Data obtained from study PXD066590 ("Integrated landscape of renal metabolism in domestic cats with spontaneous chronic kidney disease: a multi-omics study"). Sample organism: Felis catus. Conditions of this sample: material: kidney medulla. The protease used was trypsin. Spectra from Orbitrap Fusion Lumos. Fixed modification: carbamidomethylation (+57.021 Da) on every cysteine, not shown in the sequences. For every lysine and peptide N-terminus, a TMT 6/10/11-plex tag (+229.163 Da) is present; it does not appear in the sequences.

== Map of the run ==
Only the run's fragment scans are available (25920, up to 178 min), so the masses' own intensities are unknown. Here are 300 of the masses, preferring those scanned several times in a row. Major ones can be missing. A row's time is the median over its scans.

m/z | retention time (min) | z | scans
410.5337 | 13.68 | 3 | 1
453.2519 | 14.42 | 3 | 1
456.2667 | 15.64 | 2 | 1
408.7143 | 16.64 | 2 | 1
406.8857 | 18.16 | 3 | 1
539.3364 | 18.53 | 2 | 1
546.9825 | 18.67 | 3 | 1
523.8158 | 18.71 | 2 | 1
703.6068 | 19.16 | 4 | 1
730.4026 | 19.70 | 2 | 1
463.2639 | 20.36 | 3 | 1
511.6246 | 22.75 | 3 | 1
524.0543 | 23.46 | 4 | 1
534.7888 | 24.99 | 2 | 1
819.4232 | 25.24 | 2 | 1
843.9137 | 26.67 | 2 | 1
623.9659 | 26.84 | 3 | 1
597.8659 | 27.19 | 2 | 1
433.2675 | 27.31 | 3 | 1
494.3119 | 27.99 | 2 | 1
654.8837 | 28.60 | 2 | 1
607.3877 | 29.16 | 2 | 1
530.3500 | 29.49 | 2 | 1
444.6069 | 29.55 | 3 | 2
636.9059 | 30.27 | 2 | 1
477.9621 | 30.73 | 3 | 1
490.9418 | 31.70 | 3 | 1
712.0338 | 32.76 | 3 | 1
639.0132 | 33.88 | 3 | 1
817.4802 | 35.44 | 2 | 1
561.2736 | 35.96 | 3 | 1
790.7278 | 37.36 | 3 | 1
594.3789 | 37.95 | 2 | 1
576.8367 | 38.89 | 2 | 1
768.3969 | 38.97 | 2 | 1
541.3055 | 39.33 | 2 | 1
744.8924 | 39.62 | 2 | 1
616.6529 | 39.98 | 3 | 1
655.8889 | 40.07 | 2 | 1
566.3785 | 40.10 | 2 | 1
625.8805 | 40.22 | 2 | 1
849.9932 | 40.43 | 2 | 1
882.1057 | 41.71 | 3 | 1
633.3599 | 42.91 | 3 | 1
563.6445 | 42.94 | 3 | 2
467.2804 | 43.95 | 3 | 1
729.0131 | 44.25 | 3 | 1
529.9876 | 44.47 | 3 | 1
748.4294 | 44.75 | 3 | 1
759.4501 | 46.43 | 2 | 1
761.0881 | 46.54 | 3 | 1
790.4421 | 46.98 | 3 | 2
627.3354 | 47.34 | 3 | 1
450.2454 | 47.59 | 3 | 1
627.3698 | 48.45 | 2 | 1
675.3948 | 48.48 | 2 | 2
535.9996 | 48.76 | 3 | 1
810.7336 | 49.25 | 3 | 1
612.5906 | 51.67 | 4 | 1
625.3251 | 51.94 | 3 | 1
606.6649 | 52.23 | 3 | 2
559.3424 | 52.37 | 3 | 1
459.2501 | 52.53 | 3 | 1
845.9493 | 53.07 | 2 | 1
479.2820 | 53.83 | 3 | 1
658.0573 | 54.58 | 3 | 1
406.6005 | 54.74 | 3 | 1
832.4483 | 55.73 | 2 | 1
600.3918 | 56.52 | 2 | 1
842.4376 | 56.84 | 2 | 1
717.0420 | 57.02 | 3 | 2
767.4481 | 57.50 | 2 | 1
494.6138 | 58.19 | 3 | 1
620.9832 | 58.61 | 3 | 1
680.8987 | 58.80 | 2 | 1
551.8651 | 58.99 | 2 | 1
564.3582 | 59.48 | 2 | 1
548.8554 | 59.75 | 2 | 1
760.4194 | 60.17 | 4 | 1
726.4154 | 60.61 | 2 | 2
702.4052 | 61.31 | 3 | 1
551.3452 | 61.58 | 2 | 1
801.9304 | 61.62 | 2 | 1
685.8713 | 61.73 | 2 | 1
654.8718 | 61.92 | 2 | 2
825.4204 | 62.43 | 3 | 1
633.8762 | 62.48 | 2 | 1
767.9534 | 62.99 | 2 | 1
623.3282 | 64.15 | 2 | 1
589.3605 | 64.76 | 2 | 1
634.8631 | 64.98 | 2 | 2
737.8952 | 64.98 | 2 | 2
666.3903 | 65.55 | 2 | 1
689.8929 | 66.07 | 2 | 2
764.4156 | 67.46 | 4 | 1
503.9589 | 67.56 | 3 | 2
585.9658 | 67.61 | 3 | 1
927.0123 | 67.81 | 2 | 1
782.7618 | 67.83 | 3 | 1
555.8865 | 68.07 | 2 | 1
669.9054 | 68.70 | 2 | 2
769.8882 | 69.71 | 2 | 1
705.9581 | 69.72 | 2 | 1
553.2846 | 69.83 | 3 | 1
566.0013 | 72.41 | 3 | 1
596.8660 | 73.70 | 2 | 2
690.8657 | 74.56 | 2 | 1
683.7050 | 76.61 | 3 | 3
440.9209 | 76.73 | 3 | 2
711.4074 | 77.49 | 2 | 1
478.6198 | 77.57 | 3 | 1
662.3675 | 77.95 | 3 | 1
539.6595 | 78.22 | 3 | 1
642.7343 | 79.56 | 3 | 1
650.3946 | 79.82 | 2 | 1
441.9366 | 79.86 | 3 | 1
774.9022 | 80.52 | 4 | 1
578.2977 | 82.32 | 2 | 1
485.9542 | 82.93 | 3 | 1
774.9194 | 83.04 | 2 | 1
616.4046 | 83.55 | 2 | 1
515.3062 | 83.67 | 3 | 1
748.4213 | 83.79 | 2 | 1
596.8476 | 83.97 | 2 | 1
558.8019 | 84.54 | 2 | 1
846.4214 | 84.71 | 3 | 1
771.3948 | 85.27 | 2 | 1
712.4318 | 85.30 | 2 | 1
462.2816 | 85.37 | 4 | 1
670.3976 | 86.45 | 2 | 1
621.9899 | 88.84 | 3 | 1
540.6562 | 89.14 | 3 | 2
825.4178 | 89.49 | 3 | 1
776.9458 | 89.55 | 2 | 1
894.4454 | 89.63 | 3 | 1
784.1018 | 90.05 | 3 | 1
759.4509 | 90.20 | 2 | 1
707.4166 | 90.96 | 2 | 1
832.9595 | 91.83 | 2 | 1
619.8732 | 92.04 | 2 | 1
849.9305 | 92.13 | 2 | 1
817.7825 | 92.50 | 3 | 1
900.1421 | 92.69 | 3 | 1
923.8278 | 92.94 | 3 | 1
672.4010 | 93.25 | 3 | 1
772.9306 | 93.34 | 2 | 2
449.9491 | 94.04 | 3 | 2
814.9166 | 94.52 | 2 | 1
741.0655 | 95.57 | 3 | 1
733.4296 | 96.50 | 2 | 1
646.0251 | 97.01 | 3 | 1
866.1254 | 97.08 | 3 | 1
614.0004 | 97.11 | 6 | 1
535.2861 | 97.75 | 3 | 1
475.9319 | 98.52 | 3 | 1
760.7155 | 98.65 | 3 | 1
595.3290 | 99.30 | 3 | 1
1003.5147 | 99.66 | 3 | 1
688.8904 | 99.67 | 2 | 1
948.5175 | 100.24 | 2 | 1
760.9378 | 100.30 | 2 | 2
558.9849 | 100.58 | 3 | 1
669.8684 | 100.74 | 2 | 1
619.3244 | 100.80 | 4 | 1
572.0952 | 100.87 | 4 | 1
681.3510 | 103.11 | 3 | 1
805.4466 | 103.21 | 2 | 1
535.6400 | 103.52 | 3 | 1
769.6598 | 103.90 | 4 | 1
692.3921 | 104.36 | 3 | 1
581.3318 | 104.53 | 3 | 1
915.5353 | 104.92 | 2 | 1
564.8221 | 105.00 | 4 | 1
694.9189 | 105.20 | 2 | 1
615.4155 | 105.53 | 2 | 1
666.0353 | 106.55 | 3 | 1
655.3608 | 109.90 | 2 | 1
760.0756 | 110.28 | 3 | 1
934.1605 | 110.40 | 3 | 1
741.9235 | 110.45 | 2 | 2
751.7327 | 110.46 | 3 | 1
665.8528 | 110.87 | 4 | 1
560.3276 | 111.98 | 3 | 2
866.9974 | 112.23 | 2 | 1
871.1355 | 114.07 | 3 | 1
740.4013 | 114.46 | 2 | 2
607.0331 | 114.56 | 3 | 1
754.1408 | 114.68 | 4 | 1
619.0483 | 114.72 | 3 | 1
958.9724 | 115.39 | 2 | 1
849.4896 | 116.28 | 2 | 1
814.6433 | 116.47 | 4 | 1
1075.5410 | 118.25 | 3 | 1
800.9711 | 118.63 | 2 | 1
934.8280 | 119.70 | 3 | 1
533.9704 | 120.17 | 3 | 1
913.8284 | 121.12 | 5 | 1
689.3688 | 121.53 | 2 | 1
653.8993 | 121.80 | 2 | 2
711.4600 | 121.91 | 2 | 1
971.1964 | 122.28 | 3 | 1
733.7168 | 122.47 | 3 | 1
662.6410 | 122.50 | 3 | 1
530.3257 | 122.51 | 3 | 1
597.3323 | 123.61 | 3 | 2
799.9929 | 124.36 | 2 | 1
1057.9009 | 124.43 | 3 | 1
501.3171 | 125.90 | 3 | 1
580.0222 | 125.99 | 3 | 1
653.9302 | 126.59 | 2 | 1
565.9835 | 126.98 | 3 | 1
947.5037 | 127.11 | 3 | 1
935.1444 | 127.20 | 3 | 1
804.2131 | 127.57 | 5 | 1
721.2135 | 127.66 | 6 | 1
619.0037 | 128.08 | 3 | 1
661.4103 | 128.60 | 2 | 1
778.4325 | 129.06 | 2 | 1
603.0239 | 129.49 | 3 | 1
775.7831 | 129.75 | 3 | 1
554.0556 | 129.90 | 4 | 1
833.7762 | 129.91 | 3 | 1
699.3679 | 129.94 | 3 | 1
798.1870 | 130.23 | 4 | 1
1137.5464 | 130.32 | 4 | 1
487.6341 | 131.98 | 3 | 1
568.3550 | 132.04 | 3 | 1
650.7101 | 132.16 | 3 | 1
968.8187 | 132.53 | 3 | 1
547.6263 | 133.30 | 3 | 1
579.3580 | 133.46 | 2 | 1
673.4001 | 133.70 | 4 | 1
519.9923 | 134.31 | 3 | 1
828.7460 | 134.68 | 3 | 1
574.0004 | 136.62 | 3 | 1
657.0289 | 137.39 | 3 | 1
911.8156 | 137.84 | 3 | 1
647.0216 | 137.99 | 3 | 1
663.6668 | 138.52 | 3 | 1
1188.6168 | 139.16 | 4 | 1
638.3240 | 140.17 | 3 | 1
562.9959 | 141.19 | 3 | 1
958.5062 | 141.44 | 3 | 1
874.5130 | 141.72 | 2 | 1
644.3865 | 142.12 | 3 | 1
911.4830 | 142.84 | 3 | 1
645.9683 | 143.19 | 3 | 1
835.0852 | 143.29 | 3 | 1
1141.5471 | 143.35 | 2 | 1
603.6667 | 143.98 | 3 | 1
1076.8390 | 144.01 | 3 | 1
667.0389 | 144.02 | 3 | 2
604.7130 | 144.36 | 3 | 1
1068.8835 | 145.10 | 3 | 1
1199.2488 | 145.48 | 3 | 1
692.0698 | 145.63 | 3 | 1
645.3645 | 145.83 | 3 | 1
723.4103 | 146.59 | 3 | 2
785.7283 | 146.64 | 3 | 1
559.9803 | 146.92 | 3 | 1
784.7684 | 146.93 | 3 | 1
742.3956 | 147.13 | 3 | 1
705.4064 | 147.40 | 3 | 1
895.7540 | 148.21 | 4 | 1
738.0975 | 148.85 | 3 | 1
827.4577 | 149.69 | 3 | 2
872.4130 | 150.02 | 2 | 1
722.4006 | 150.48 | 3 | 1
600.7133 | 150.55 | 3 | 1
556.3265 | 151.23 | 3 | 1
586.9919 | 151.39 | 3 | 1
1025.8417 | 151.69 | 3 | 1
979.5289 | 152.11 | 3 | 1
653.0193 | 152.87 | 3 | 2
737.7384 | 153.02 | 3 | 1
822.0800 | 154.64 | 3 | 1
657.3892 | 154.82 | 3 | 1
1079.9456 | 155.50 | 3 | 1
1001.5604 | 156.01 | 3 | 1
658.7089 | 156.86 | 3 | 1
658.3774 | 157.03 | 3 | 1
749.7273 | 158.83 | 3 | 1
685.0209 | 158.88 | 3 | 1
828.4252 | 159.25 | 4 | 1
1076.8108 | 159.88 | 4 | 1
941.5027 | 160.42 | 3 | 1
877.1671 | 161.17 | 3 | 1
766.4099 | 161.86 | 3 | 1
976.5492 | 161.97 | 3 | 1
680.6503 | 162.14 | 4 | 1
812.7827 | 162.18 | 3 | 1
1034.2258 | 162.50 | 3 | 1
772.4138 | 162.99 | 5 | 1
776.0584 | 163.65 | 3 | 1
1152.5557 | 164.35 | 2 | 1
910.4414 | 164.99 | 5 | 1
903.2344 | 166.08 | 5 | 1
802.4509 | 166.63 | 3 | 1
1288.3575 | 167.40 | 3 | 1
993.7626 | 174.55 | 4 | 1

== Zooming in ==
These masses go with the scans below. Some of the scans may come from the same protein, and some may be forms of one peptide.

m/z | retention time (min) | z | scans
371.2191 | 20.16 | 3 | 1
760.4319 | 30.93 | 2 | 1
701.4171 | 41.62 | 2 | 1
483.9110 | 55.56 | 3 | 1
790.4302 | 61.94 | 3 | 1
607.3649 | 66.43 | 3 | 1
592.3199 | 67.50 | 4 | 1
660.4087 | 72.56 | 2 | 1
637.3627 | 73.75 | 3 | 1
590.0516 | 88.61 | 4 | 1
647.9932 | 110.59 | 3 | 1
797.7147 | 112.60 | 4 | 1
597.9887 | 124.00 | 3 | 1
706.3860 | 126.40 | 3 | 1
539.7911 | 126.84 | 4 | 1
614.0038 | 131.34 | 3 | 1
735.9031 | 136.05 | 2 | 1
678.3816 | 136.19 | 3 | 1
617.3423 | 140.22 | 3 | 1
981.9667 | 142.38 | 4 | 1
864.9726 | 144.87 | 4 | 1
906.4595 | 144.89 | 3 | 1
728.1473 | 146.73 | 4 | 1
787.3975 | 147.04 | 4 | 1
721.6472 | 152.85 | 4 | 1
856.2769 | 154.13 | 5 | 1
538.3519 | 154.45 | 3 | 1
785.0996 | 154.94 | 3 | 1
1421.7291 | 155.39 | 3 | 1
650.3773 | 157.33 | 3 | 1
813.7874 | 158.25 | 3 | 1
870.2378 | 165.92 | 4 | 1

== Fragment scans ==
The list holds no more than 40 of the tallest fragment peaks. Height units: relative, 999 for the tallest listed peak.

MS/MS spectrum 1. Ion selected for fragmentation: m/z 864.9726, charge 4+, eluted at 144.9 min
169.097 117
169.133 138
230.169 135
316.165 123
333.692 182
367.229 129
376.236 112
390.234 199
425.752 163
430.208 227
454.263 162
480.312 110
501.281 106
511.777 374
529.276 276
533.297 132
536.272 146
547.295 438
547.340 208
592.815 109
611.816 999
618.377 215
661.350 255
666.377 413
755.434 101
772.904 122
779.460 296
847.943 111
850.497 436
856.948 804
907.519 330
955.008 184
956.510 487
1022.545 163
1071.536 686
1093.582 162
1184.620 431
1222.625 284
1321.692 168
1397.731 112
First choice: unidentified

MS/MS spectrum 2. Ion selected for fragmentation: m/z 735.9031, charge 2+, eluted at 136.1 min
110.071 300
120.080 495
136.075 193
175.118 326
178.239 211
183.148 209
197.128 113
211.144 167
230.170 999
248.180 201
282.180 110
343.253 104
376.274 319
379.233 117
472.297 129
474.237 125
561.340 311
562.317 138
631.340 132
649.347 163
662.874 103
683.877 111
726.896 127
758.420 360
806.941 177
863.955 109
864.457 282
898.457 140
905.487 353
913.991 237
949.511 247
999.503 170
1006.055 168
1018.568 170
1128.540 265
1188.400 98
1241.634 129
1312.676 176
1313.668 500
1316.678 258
First choice: LETGQFLMFR (confidence 99%)
Annotated peaks: 120.080 (imm. F) | 175.118 (y1) | 230.170 (tag ion) | 343.253 (b1) | 472.297 (b2) | 726.896 (precursor-H2O²⁺) | 758.420 (b5) | 898.457 (y7) | 905.487 (b6) | 999.503 (y8) | 1018.568 (b7) | 1128.540 (y9)

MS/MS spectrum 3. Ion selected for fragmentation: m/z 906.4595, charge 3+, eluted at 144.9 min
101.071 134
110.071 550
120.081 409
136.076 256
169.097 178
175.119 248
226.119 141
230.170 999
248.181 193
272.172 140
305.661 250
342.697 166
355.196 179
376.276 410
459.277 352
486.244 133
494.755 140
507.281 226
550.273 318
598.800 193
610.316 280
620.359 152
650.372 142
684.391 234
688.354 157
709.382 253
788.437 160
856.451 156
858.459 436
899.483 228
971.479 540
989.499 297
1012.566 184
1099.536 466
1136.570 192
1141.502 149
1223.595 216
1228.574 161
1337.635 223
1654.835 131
First choice: HQDVFDQPALNSFMGLGQAAWR (confidence 90%)
Annotated peaks: 101.071 (imm. Q) | 110.071 (imm. H) | 120.081 (imm. F) | 169.097 (internal PA) | 175.119 (y1) | 226.119 (internal QP) | 230.170 (tag ion) | 305.661 (b3²⁺) | 355.196 (b4²⁺) | 486.244 (b6²⁺) | 550.273 (b7²⁺) | 598.800 (b8²⁺) | 610.316 (b3) | 688.354 (y6) | 709.382 (b4) | 856.451 (b5) | 858.459 (y8) | 971.479 (b6) | 989.499 (y9) | 1099.536 (b7) | 1136.570 (y10) | 1223.595 (y11) | 1337.635 (y12)

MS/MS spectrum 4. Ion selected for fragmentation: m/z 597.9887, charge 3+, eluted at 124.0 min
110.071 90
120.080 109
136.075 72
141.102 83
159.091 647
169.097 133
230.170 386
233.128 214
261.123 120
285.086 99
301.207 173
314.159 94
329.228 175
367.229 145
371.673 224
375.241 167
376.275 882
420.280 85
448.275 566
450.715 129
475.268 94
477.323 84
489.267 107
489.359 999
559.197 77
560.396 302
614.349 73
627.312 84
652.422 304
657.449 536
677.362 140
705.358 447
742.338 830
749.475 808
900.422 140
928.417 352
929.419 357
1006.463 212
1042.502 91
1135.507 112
First choice: AFPCWDEPAIK (confidence 99%)
Annotated peaks: 120.080 (imm. F) | 141.102 (internal PA-CO) | 159.091 (imm. W) | 169.097 (internal PA) | 230.170 (tag ion) | 301.207 (b1) | 329.228 (y4²⁺) | 376.275 (y1) | 420.280 (a2) | 448.275 (b2) | 489.359 (y2) | 559.197 (internal PCWD) | 560.396 (y3) | 657.449 (y4) | 677.362 (a4) | 705.358 (b4) | 1006.463 (b6) | 1135.507 (b7)
Looks chimeric with: HMEDWIPYLK, 3+, precursor 597.33. Ions: 627.312 (b3) | 652.422 (y3) | 742.338 (b4) | 749.475 (y4) | 928.417 (b5)

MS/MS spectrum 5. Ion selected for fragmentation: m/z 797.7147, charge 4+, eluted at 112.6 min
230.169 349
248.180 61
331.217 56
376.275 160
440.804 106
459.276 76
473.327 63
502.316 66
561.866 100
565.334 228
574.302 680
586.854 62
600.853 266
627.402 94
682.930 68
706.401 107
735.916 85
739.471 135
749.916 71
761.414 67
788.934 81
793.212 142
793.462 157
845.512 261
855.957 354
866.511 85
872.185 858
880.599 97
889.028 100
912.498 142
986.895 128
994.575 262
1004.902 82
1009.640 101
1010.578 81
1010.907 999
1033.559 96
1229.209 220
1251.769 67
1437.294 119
First choice: TQDPTKAPNSPDILEIEFKK (confidence 99%)
Annotated peaks: 230.169 (tag ion) | 331.217 (b1) | 376.275 (y1) | 440.804 (y3²⁺) | 459.276 (b2) | 561.866 (y5²⁺) | 565.334 (b6²⁺) | 574.302 (b3) | 600.853 (b7²⁺) | 627.402 (internal PTKA) | 682.930 (y7²⁺) | 706.401 (b9²⁺) | 739.471 (y8²⁺) | 749.916 (b10²⁺) | 793.212 (precursor-H2O⁴⁺) | 793.462 (precursor-NH3⁴⁺) | 845.512 (y10²⁺) | 855.957 (b12²⁺) | 872.185 (y17³⁺) | 880.599 (y3) | 889.028 (y11²⁺) | 912.498 (b13²⁺) | 994.575 (y13²⁺) | 1009.640 (y4) | 1033.559 (b15²⁺) | 1251.769 (y6)

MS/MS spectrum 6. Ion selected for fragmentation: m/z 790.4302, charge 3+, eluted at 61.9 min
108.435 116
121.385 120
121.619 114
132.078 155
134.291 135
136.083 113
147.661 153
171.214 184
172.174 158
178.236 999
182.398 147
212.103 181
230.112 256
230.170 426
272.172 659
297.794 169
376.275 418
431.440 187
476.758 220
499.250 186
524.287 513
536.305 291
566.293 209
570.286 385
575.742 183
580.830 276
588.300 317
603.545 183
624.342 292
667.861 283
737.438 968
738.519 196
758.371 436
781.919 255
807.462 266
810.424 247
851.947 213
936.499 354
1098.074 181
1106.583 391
First choice: KGNCEISSVEGTLCK (confidence 99%)
Annotated peaks: 230.170 (tag ion) | 376.275 (y1) | 524.287 (b5²⁺) | 536.305 (y2) | 580.830 (b6²⁺) | 624.342 (b7²⁺) | 667.861 (b8²⁺) | 781.919 (b10²⁺) | 807.462 (y5) | 810.424 (b11²⁺) | 851.947 (b12-H2O²⁺) | 936.499 (y6)

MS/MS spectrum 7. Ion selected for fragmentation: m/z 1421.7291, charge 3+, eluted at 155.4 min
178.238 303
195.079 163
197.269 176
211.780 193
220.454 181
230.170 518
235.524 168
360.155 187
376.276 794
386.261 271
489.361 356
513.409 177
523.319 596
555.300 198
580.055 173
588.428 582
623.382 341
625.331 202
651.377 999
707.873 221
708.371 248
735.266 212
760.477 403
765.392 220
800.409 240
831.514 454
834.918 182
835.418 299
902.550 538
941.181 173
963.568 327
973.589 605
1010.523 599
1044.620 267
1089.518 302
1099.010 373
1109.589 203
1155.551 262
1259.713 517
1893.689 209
First choice: GVHQPFDVSAFN(+0.98)ASYSDSGLFGIYTISQAAAAGDVIK (confidence 65%); else GVHQPFDVSAFNASYSDSGLFGIYTISQAAAAGDVIK picked at isotope +1 (confidence 5%); else other (confidence 30%)
Annotated peaks, assuming the first: 230.170 (tag ion) | 360.155 (internal PFD) | 376.276 (y1) | 386.261 (b2) | 489.361 (y2) | 523.319 (b3) | 555.300 (b8²⁺) | 588.428 (y3) | 623.382 (a4) | 625.331 (b10-H2O²⁺) | 651.377 (b4) | 707.873 (b11²⁺) | 708.371 (b11²⁺ M+1) | 760.477 (y5) | 765.392 (b12²⁺) | 831.514 (y6) | 835.418 (b14-H2O²⁺) | 902.550 (y7) | 973.589 (y8) | 1010.523 (b7) | 1044.620 (y9) | 1099.010 (b19²⁺) | 1109.589 (b8) | 1155.551 (b20²⁺) | 1259.713 (y11)

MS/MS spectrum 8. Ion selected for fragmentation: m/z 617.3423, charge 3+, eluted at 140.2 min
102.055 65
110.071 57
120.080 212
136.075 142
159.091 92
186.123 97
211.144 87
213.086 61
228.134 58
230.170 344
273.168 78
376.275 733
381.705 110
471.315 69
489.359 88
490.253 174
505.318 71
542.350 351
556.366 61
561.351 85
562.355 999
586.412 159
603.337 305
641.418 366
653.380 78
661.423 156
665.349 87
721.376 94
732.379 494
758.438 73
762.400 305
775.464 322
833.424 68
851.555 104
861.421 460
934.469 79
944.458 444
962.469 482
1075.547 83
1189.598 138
First choice: MELEETINVWK (confidence 99%)
Annotated peaks: 102.055 (imm. E) | 159.091 (imm. W) | 228.134 (internal IN) | 230.170 (tag ion) | 273.168 (y2-NH3²⁺) | 376.275 (y1) | 490.253 (b2) | 562.355 (y2) | 603.337 (b3) | 661.423 (y3) | 732.379 (b4) | 758.438 (y4-NH3) | 775.464 (y4) | 833.424 (a5) | 861.421 (b5) | 934.469 (a6) | 944.458 (b6-H2O) | 962.469 (b6) | 1075.547 (b7) | 1189.598 (b8)

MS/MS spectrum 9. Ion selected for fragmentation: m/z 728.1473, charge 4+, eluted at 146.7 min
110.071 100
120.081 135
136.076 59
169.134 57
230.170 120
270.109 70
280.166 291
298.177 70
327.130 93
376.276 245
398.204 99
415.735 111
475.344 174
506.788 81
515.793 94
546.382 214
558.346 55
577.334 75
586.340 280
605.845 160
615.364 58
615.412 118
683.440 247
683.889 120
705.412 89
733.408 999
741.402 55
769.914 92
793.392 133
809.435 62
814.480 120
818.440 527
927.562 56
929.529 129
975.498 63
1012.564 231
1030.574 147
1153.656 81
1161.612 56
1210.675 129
First choice: VEGAFPVTMLPGDGVGPELMHAVK (confidence 99%)
Annotated peaks: 110.071 (imm. H) | 120.081 (imm. F) | 230.170 (tag ion) | 270.109 (internal PGD) | 280.166 (internal PVT-H2O) | 298.177 (internal PVT) | 327.130 (internal PGDG) | 376.276 (y1) | 475.344 (y2) | 546.382 (y3) | 558.346 (a4) | 577.334 (y8²⁺) | 586.340 (b4) | 605.845 (y9²⁺) | 683.440 (y4) | 683.889 (y11²⁺) | 705.412 (a5) | 733.408 (b5) | 741.402 (y12²⁺) | 769.914 (y13²⁺) | 809.435 (y14-H2O²⁺) | 814.480 (y5) | 818.440 (y14²⁺) | 927.562 (y6) | 929.529 (b7) | 1012.564 (b8-H2O) | 1030.574 (b8) | 1153.656 (y8) | 1161.612 (b9) | 1210.675 (y9)

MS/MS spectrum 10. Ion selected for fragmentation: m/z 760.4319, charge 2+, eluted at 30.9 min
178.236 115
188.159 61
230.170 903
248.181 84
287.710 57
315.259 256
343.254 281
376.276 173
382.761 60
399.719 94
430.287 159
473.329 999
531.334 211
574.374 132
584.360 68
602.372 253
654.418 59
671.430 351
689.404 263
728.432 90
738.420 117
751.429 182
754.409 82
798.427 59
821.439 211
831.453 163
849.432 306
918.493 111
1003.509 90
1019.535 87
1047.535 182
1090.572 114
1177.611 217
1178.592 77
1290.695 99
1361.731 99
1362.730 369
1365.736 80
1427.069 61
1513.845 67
First choice: LSTASCPTPK (confidence 99%)
Annotated peaks: 230.170 (tag ion) | 315.259 (a1) | 343.254 (b1) | 376.276 (y1) | 430.287 (b2) | 473.329 (y2) | 531.334 (b3) | 574.374 (y3) | 584.360 (b4-H2O) | 602.372 (b4) | 671.430 (y4) | 689.404 (b5) | 751.429 (precursor-H2O²⁺) | 821.439 (a6) | 831.453 (y5) | 849.432 (b6) | 918.493 (y6) | 1019.535 (a8) | 1047.535 (b8) | 1090.572 (y8) | 1177.611 (y9)

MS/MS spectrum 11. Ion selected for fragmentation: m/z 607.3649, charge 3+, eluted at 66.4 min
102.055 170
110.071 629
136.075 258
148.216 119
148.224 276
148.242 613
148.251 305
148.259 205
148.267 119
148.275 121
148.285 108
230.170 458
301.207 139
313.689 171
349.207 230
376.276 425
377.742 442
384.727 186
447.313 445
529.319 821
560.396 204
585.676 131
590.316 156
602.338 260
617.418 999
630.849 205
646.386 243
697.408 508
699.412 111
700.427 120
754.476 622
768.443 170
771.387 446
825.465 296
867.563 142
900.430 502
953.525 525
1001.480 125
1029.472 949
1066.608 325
First choice: ALDPAAGQLHGLAK (confidence 99%)
Annotated peaks: 110.071 (imm. H) | 230.170 (tag ion) | 301.207 (b1) | 376.276 (y1) | 377.742 (y5²⁺) | 447.313 (y2) | 529.319 (b3) | 560.396 (y3) | 602.338 (b10²⁺) | 617.418 (y4) | 630.849 (b11²⁺) | 646.386 (y11²⁺) | 697.408 (b5) | 754.476 (y5) | 768.443 (b6) | 825.465 (b7) | 867.563 (y6) | 953.525 (b8) | 1066.608 (b9)

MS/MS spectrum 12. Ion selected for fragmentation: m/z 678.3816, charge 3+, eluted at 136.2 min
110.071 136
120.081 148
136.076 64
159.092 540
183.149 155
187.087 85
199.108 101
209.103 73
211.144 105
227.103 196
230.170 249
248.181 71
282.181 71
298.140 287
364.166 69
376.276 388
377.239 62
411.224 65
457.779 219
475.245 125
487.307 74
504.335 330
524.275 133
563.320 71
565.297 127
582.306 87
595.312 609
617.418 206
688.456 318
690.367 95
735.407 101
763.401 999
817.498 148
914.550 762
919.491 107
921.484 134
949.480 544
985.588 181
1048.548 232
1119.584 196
First choice: MYAPAWVAPEALQK (confidence 99%)
Annotated peaks: 136.076 (imm. Y) | 159.092 (imm. W) | 199.108 (internal PE-CO) | 227.103 (internal PE) | 230.170 (tag ion) | 298.140 (internal APE) | 376.276 (y1) | 411.224 (internal PEAL) | 457.779 (y6²⁺) | 487.307 (y2-NH3) | 504.335 (y2) | 524.275 (b2) | 595.312 (b3) | 617.418 (y3) | 688.456 (y4) | 735.407 (a5) | 763.401 (b5) | 817.498 (y5) | 914.550 (y6) | 921.484 (a6) | 949.480 (b6) | 985.588 (y7) | 1048.548 (b7) | 1119.584 (b8)

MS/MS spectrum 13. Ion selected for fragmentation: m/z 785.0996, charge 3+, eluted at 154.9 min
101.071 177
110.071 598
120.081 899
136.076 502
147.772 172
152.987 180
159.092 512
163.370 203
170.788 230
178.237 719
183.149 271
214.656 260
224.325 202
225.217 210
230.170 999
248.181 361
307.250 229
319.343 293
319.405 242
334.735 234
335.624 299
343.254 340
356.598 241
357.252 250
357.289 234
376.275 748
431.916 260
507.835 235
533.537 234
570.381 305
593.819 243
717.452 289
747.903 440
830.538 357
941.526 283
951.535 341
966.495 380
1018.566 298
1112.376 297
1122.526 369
First choice: LNIFLVGCGAIGCEMLK (confidence 90%)
Annotated peaks: 120.081 (imm. F) | 230.170 (tag ion) | 343.254 (b1) | 376.275 (y1) | 570.381 (b3) | 717.452 (b4) | 830.538 (b5) | 966.495 (y6)

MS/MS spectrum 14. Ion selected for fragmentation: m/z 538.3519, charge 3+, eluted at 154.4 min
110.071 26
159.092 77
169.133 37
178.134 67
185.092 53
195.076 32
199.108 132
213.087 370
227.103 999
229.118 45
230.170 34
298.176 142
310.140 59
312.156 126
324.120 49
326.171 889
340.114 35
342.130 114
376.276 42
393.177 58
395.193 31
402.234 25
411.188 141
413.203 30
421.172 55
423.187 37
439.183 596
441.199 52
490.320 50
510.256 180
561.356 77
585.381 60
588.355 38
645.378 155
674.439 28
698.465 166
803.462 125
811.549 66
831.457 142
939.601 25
First choice: LELLLQIANK (confidence 90%)
Annotated peaks: 230.170 (tag ion) | 376.276 (y1) | 490.320 (y2) | 561.356 (y3) | 585.381 (b3) | 674.439 (y4) | 698.465 (b4) | 811.549 (b5) | 939.601 (b6)

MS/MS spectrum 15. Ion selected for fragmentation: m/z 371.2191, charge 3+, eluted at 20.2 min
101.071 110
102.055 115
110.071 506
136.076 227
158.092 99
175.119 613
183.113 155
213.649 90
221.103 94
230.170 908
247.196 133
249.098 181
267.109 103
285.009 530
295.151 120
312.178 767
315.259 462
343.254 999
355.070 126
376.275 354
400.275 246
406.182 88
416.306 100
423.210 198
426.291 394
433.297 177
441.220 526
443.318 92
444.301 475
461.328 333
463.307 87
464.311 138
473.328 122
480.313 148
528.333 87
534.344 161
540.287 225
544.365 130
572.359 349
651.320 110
First choice: LTQVEHR (confidence 99%)
Annotated peaks: 101.071 (imm. Q) | 102.055 (imm. E) | 110.071 (imm. H) | 158.092 (y1-NH3) | 175.119 (y1) | 230.170 (tag ion) | 249.098 (internal EH-H2O) | 267.109 (internal EH) | 295.151 (y2-NH3) | 312.178 (y2) | 315.259 (a1) | 343.254 (b1) | 416.306 (a2) | 423.210 (y3-H2O) | 426.291 (b2-H2O) | 441.220 (y3) | 444.301 (b2) | 540.287 (y4) | 544.365 (a3) | 572.359 (b3) | 651.320 (y5-NH3)

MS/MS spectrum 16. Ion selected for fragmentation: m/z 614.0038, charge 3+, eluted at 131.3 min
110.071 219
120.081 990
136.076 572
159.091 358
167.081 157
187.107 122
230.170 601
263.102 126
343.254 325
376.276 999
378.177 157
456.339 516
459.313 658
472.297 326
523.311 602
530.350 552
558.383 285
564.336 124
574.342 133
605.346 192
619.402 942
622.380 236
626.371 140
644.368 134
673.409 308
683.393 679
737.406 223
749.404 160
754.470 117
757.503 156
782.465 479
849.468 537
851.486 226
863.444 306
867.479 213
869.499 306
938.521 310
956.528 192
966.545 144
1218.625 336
First choice: ILYYSSFDVM(+15.99)K (confidence 99%)
Annotated peaks: 120.081 (imm. F) | 136.076 (imm. Y) | 230.170 (tag ion) | 263.102 (internal FD) | 343.254 (b1) | 376.276 (y1) | 456.339 (b2) | 459.313 (y2-CH4SO) | 523.311 (y2) | 558.383 (y3-CH4SO) | 619.402 (b3) | 622.380 (y3) | 673.409 (y4-CH4SO) | 737.406 (y4) | 754.470 (a4) | 782.465 (b4) | 851.486 (b5-H2O) | 869.499 (b5) | 938.521 (b6-H2O) | 956.528 (b6) | 1218.625 (b8)

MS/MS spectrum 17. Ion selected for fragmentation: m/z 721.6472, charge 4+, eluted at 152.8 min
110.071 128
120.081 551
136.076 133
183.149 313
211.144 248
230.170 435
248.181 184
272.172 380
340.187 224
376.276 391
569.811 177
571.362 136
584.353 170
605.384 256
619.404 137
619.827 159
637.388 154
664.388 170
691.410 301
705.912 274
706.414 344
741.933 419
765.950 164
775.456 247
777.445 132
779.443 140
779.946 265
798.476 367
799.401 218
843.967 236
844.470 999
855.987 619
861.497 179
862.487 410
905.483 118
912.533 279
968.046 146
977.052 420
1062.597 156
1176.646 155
First choice: LLDFGSLSNLQVTQPTVGM(+15.99)NFK (confidence 90%)
Annotated peaks: 120.081 (imm. F) | 230.170 (tag ion) | 376.276 (y1) | 569.811 (y8²⁺) | 571.362 (b3) | 637.388 (y3) | 775.456 (b5) | 777.445 (y5-CH4SO) | 844.470 (b6-H2O) | 862.487 (b6) | 1062.597 (b8) | 1176.646 (b9)

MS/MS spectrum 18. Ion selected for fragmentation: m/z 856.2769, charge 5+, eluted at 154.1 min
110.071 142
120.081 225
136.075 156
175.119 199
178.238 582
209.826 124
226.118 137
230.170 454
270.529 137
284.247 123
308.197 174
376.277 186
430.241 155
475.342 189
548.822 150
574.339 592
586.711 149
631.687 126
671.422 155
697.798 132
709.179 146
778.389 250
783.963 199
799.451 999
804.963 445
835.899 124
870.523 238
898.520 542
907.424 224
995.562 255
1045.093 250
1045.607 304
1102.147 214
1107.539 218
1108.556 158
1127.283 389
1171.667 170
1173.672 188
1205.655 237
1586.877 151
First choice: TTAAPAGVPPLPQDLEFTKLPNGLVIASLENYAPASR (confidence 90%)
Annotated peaks: 120.081 (imm. F) | 136.075 (imm. Y) | 175.119 (y1) | 226.118 (internal PQ) | 230.170 (tag ion) | 308.197 (internal PPL) | 430.241 (y4) | 574.339 (b4) | 778.389 (y7) | 799.451 (b7) | 870.523 (a8) | 898.520 (b8) | 907.424 (y8) | 995.562 (b9) | 1107.539 (y10) | 1127.283 (y29³⁺)

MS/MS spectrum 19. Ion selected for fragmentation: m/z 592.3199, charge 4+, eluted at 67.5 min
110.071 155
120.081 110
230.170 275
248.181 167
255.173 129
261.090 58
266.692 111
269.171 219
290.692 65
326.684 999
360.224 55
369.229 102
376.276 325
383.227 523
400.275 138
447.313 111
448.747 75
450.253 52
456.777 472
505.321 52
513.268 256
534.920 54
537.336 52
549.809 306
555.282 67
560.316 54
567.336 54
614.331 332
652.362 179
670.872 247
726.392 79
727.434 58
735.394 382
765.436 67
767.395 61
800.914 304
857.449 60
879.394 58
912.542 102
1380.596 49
First choice: VAHDLMEIEGEPAPDRK picked at isotope +1 (confidence 99%)
Annotated peaks: 110.071 (imm. H) | 230.170 (tag ion) | 261.090 (internal ME) | 266.692 (y2²⁺) | 269.171 (b3²⁺) | 326.684 (b4²⁺) | 376.276 (y1) | 383.227 (b5²⁺) | 400.275 (b2) | 448.747 (b6²⁺) | 456.777 (y6²⁺) | 513.268 (b7²⁺) | 537.336 (b3) | 549.809 (y8²⁺) | 614.331 (y9²⁺) | 652.362 (b4) | 670.872 (y10²⁺) | 726.392 (y11-H2O²⁺) | 727.434 (y4-NH3) | 735.394 (y11²⁺) | 800.914 (y12²⁺) | 857.449 (y13²⁺) | 912.542 (y6)

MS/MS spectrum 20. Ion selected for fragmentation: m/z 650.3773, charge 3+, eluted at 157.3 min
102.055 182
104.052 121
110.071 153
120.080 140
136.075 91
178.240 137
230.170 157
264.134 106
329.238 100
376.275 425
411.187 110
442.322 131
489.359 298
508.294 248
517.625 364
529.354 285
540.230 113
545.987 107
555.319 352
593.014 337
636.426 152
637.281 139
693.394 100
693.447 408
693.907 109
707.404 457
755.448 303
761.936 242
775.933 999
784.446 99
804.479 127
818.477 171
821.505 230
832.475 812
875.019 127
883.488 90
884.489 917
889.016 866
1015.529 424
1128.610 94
First choice: VLSPEEMLQGFLK (confidence 99%)
Annotated peaks: 102.055 (imm. E) | 104.052 (imm. M) | 120.080 (imm. F) | 230.170 (tag ion) | 329.238 (b1) | 376.275 (y1) | 442.322 (b2) | 489.359 (y2) | 529.354 (b3) | 636.426 (y3) | 693.447 (y4) | 755.448 (b5) | 804.479 (y5-NH3) | 821.505 (y5) | 884.489 (b6) | 1015.529 (b7) | 1128.610 (b8)

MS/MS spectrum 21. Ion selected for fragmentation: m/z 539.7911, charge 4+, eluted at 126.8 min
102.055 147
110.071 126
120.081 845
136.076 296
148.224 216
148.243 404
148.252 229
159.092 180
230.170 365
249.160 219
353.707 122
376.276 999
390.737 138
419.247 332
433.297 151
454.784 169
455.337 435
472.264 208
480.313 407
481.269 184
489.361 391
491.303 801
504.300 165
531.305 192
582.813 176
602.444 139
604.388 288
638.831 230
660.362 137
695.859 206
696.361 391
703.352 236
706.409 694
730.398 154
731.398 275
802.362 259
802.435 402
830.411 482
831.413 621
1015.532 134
First choice: LHPEPGTWEEFLDK (confidence 99%)
Annotated peaks: 102.055 (imm. E) | 110.071 (imm. H) | 120.081 (imm. F) | 159.092 (imm. W) | 230.170 (tag ion) | 353.707 (b4²⁺) | 376.276 (y1) | 472.264 (b7-H2O²⁺) | 480.313 (b2) | 481.269 (b7²⁺) | 491.303 (y2) | 604.388 (y3) | 638.831 (b9²⁺) | 703.352 (b10²⁺) | 706.409 (b4) | 830.411 (y12-NH3²⁺)

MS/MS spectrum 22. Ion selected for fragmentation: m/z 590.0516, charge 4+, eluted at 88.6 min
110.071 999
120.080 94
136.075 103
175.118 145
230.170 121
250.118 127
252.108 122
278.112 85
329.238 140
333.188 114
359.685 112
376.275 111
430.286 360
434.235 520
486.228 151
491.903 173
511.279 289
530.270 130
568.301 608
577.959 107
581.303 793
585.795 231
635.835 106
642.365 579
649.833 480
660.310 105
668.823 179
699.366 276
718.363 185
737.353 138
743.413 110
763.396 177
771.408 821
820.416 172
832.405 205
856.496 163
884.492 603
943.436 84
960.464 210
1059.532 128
First choice: VTPDELHNYVQNHFTSAR (confidence 99%)
Annotated peaks: 110.071 (imm. H) | 120.080 (imm. F) | 136.075 (imm. Y) | 175.118 (y1) | 230.170 (tag ion) | 250.118 (internal NY-CO) | 252.108 (internal HN) | 278.112 (internal NY) | 329.238 (b1) | 333.188 (y3) | 359.685 (y6²⁺) | 430.286 (b2) | 434.235 (y4) | 491.903 (y12³⁺) | 511.279 (b7²⁺) | 530.270 (y9²⁺) | 568.301 (b8²⁺) | 581.303 (y5) | 585.795 (precursor-NH3⁴⁺) | 642.365 (b4) | 649.833 (b9²⁺) | 660.310 (y11-NH3²⁺) | 668.823 (y11²⁺) | 699.366 (b10²⁺) | 718.363 (y6) | 737.353 (y12²⁺) | 743.413 (a5) | 763.396 (b11²⁺) | 771.408 (b5) | 820.416 (b12²⁺) | 832.405 (y7) | 856.496 (a6) | 884.492 (b6) | 943.436 (y8-NH3) | 960.464 (y8) | 1059.532 (y9)

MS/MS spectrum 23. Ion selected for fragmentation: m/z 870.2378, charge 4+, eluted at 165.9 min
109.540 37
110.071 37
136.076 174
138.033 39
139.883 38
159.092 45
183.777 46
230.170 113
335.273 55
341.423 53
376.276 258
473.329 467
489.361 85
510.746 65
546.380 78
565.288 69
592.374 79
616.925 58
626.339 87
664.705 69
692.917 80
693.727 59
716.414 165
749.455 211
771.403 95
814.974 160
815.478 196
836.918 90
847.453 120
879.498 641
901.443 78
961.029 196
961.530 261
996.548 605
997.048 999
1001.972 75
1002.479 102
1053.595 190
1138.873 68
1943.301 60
First choice: SGEKPLLGGSLMEYAILSAIAAMNEPK (confidence 90%)
Annotated peaks: 136.076 (imm. Y) | 230.170 (tag ion) | 376.276 (y1) | 473.329 (y2) | 592.374 (b7²⁺) | 692.917 (b10²⁺) | 716.414 (y4) | 749.455 (b11²⁺) | 814.974 (b12²⁺) | 815.478 (b12²⁺ M+1) | 847.453 (y5) | 879.498 (b13²⁺) | 961.029 (b14²⁺) | 961.530 (b14²⁺ M+1) | 996.548 (b15²⁺) | 997.048 (b15²⁺ M+1)

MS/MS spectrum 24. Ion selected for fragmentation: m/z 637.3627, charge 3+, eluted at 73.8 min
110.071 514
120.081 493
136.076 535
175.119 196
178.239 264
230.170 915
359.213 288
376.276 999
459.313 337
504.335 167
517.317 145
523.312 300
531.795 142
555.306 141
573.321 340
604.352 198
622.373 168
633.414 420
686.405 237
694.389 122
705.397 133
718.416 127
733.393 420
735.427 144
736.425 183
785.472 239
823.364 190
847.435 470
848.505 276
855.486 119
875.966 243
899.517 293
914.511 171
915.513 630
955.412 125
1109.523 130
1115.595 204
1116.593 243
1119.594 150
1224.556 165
First choice: GAQSIVNYSQGSLK (confidence 99%)
Annotated peaks: 136.076 (imm. Y) | 230.170 (tag ion) | 376.276 (y1) | 555.306 (b4-H2O) | 573.321 (b4) | 633.414 (y4) | 686.405 (b5) | 785.472 (b6) | 848.505 (y6) | 899.517 (b7)

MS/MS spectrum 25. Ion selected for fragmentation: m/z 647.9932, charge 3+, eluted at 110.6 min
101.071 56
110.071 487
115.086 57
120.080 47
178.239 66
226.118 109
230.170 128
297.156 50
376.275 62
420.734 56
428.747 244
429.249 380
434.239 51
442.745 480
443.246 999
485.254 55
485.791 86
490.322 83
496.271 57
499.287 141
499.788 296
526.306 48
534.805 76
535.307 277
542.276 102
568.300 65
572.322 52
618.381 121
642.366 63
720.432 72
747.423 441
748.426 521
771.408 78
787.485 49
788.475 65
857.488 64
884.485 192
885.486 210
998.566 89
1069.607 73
First choice: VTPDELHNYVQNHF (confidence 40%); else other (confidence 60%)
Annotated peaks: 101.071 (imm. Q) | 110.071 (imm. H) | 120.080 (imm. F) | 230.170 (tag ion) | 568.300 (b8²⁺) | 642.366 (b4) | 771.408 (b5) | 884.485 (b6) | 885.486 (b6 M+1)

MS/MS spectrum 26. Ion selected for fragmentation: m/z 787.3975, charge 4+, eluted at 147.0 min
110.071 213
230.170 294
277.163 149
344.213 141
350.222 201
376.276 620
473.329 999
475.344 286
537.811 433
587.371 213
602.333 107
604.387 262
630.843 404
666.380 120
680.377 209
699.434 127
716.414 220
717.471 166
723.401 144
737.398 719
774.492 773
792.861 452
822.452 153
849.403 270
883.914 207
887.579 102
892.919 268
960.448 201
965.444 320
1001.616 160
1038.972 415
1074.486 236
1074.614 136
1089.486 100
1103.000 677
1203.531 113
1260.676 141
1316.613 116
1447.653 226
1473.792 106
First choice: NPWSMDENLMHISYEAGILENPK (confidence 99%)
Annotated peaks: 110.071 (imm. H) | 230.170 (tag ion) | 344.213 (b1) | 376.276 (y1) | 473.329 (y2) | 587.371 (y3) | 716.414 (y4) | 792.861 (b11²⁺) | 849.403 (b12²⁺) | 883.914 (b13-H2O²⁺) | 892.919 (b13²⁺) | 960.448 (b6) | 965.444 (b14-H2O²⁺) | 1038.972 (b15²⁺) | 1074.486 (b16²⁺) | 1089.486 (b7) | 1103.000 (b17²⁺) | 1203.531 (b8) | 1316.613 (b9) | 1447.653 (b10)

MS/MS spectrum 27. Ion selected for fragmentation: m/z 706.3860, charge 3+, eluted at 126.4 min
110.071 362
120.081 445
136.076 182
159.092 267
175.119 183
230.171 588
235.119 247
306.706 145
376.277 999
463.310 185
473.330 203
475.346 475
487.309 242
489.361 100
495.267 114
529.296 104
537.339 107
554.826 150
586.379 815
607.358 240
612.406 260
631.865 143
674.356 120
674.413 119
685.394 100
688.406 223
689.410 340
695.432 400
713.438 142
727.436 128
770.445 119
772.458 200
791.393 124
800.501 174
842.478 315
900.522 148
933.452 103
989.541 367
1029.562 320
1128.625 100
First choice: GSIVWQEVFDDHVK (confidence 99%)
Annotated peaks: 110.071 (imm. H) | 120.081 (imm. F) | 159.092 (imm. W) | 230.171 (tag ion) | 306.706 (y3²⁺) | 376.277 (y1) | 475.346 (y2) | 487.309 (b3) | 495.267 (y6²⁺) | 586.379 (b4) | 612.406 (y3) | 727.436 (y4) | 772.458 (b5) | 900.522 (b6) | 1029.562 (b7) | 1128.625 (b8)

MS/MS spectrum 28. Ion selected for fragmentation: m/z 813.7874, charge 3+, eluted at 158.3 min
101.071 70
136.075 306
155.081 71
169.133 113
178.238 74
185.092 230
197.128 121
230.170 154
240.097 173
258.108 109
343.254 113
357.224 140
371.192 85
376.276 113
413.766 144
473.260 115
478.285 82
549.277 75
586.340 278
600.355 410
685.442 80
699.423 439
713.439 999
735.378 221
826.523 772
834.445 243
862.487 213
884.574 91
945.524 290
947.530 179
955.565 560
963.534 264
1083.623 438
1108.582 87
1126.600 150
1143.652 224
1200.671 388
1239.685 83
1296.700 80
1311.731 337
First choice: ENLIYTYIGPVLVSVNPYR (confidence 99%)
Annotated peaks: 136.075 (imm. Y) | 230.170 (tag ion) | 473.260 (b2) | 549.277 (y4) | 586.340 (b3) | 699.423 (b4) | 735.378 (y6) | 834.445 (y7) | 862.487 (b5) | 945.524 (b6-H2O) | 947.530 (y8) | 963.534 (b6) | 1108.582 (b7-H2O) | 1126.600 (b7) | 1143.652 (y10) | 1200.671 (y11) | 1239.685 (b8) | 1296.700 (b9)

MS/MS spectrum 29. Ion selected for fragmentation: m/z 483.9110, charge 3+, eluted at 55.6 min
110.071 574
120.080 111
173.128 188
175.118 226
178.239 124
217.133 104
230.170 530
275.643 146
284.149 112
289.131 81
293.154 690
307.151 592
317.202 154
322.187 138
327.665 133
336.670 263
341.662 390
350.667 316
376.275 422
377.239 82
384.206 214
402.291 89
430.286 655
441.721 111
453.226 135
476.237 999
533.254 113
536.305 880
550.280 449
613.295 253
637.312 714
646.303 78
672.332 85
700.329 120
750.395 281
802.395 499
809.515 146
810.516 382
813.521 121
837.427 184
First choice: MDHSISPFMR (confidence 99%)
Annotated peaks: 110.071 (imm. H) | 120.080 (imm. F) | 175.118 (y1) | 230.170 (tag ion) | 275.643 (y4²⁺) | 289.131 (y2-NH3) | 307.151 (b3²⁺) | 341.662 (b4-H2O²⁺) | 350.667 (b4²⁺) | 441.721 (b6-H2O²⁺) | 453.226 (y3) | 476.237 (b2) | 533.254 (y4-NH3) | 550.280 (y4) | 613.295 (b3) | 637.312 (y5) | 672.332 (a4) | 700.329 (b4) | 750.395 (y6) | 837.427 (y7)

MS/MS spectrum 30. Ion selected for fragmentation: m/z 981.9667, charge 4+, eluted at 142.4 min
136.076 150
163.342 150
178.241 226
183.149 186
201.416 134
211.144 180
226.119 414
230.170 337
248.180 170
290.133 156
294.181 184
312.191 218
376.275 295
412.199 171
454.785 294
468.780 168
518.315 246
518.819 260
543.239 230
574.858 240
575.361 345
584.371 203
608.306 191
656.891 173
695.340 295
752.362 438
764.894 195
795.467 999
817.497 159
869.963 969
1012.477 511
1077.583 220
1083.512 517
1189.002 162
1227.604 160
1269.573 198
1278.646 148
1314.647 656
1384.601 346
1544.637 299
First choice: FCASGPYAGEDCPQWMVPITISTSEDPNHAK picked at isotope +1 (confidence 99%)
Annotated peaks: 136.076 (imm. Y) | 183.149 (internal PI-CO) | 211.144 (internal PI) | 226.119 (internal PQ) | 230.170 (tag ion) | 294.181 (internal PIT-H2O) | 312.191 (internal PIT) | 376.275 (y1) | 412.199 (internal PQW) | 543.239 (internal PQWM) | 584.371 (y3) | 608.306 (b3) | 695.340 (b4) | 752.362 (b5) | 764.894 (y12²⁺) | 795.467 (y5) | 869.963 (y14²⁺) | 1012.477 (b7) | 1083.512 (b8) | 1269.573 (b10) | 1314.647 (y10) | 1384.601 (b11) | 1544.637 (b12)

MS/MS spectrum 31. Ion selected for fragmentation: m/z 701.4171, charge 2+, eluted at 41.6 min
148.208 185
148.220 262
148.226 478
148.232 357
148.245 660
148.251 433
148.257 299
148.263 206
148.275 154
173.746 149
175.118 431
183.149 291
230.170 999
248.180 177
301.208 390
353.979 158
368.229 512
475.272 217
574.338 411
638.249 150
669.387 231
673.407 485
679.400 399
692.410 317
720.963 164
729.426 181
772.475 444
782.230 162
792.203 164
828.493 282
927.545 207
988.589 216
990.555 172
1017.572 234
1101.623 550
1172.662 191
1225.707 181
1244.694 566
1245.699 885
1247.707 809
First choice: ASSVVVSGTPIR (confidence 99%)
Annotated peaks: 175.118 (y1) | 230.170 (tag ion) | 301.208 (b1) | 368.229 (y3-NH3) | 475.272 (b3) | 574.338 (b4) | 673.407 (b5) | 692.410 (precursor-H2O²⁺) | 729.426 (y7) | 772.475 (b6) | 828.493 (y8) | 1017.572 (b9) | 1101.623 (y11)

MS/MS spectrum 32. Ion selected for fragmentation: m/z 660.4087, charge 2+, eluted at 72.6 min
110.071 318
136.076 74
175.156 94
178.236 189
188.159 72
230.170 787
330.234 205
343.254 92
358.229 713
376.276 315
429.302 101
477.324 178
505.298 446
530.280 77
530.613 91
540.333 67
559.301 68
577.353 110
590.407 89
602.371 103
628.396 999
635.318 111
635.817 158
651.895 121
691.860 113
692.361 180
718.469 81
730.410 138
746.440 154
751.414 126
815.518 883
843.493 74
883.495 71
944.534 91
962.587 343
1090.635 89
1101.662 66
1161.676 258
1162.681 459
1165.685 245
First choice: QFPQLTK (confidence 99%)
Annotated peaks: 230.170 (tag ion) | 330.234 (a1) | 358.229 (b1) | 376.276 (y1) | 477.324 (y2) | 505.298 (b2) | 590.407 (y3) | 651.895 (precursor-NH3²⁺) | 718.469 (y4) | 730.410 (b4) | 815.518 (y5) | 843.493 (b5) | 944.534 (b6) | 962.587 (y6)

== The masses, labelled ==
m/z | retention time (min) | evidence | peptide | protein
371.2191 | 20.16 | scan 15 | LTQVEHR | SERPINF1 of Bos taurus, a contaminant
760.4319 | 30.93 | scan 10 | LSTASCPTPK | GPHN
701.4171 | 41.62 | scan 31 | ASSVVVSGTPIR | FAH
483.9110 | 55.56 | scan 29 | MDHSISPFMR | Sulfotransferase (A0ABI7X3L8)
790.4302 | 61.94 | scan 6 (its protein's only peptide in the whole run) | KGNCEISSVEGTLCK | LY75 (rests on one peptide)
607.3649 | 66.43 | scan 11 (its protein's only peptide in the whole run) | ALDPAAGQLHGLAK | NUP210 (rests on one peptide)
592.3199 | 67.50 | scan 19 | VAHDLMEIEGEPAPDRK picked at isotope +1 | MACF1
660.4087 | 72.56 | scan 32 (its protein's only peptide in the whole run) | QFPQLTK | NDUFB2 (rests on one peptide)
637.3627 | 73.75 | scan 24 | GAQSIVNYSQGSLK | Enoyl reductase (ER) domain-containing protein (A0ABI7WMG4)
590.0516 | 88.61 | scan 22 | VTPDELHNYVQNHFTSAR | UQCRC2
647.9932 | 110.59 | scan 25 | VTPDELHNYVQNHF (only a guess) | UQCRC2, if the peptide is right
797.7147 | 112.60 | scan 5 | TQDPTKAPNSPDILEIEFKK | ASS1
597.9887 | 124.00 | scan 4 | AFPCWDEPAIK | NPEPPS
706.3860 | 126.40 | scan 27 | GSIVWQEVFDDHVK | HEXB
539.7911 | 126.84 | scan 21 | LHPEPGTWEEFLDK | Sulfotransferase (A0ABI7X3L8)
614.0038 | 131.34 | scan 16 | ILYYSSFDVM(+15.99)K | Sulfotransferase (A0ABI7X3L8)
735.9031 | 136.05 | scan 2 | LETGQFLMFR | UBA6
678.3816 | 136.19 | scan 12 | MYAPAWVAPEALQK | ILK
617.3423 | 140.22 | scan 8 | MELEETINVWK | NDUFA6
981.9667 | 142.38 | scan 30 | FCASGPYAGEDCPQWMVPITISTSEDPNHAK picked at isotope +1 | NPEPPS
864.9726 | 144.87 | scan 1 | unassigned | -
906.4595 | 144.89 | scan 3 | HQDVFDQPALNSFMGLGQAAWR | FAH
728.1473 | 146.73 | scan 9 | VEGAFPVTMLPGDGVGPELMHAVK | IDH3B
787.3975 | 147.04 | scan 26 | NPWSMDENLMHISYEAGILENPK | ASS1
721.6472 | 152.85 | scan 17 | LLDFGSLSNLQVTQPTVGM(+15.99)NFK | RPS17
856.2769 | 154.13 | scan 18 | TTAAPAGVPPLPQDLEFTKLPNGLVIASLENYAPASR | UQCRC2
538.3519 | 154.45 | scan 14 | LELLLQIANK | MACF1
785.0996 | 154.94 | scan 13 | LNIFLVGCGAIGCEMLK | UBA6
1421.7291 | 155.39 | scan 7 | GVHQPFDVSAFN(+0.98)ASYSDSGLFGIYTISQAAAAGDVIK (uncertain) | UQCRC2, if the peptide is right
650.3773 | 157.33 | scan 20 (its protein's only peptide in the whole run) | VLSPEEMLQGFLK | SERHL2 (rests on one peptide)
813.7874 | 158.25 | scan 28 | ENLIYTYIGPVLVSVNPYR | MYO1C
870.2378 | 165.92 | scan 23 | SGEKPLLGGSLMEYAILSAIAAMNEPK | HP1BP3

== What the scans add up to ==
- Scans 2 and 13: 2 peptides of Ubiquitin-activating enzyme E1 C-terminal domain-containing protein (UBA6, A0ABI7XLC8). These scans cover residues 239-248 and 461-477 of its 1052 residues.
- Scans 3 and 31: 2 peptides of Fumarylacetoacetase (FAH, A0ABI7ZMZ2). These scans cover residues 58-79 and 163-174 of its 479 residues.
- Scans 4 and 30: 2 peptides of Aminopeptidase (NPEPPS, A0ABI7XWW4). These scans cover residues 187-197 and 526-556 of its 919 residues.
- Scans 5 and 26: 2 peptides of argininosuccinate synthase (ASS1, A0ABI7Y4R5). These scans cover residues 228-250 and 261-280 of its 463 residues.
- Scans 14 and 19: 2 peptides of Microtubule actin crosslinking factor 1 (MACF1, A0ABI8AFZ0). These scans cover residues 416-425 and 4046-4062 of its 7545 residues.
- Scans 16, 21 and 29: 3 peptides of Sulfotransferase (LOC101086557, A0ABI7X3L8). These scans cover residues 148-161, 223-233 and 248-257 of its 295 residues.
- Scans 18 and 22: 2 peptides of Ubiquinol-cytochrome c reductase core protein 2 (UQCRC2, A0ABI7YQ76). These scans cover residues 24-60 and 200-217 of its 453 residues. Scans 7 and 25 may belong here too.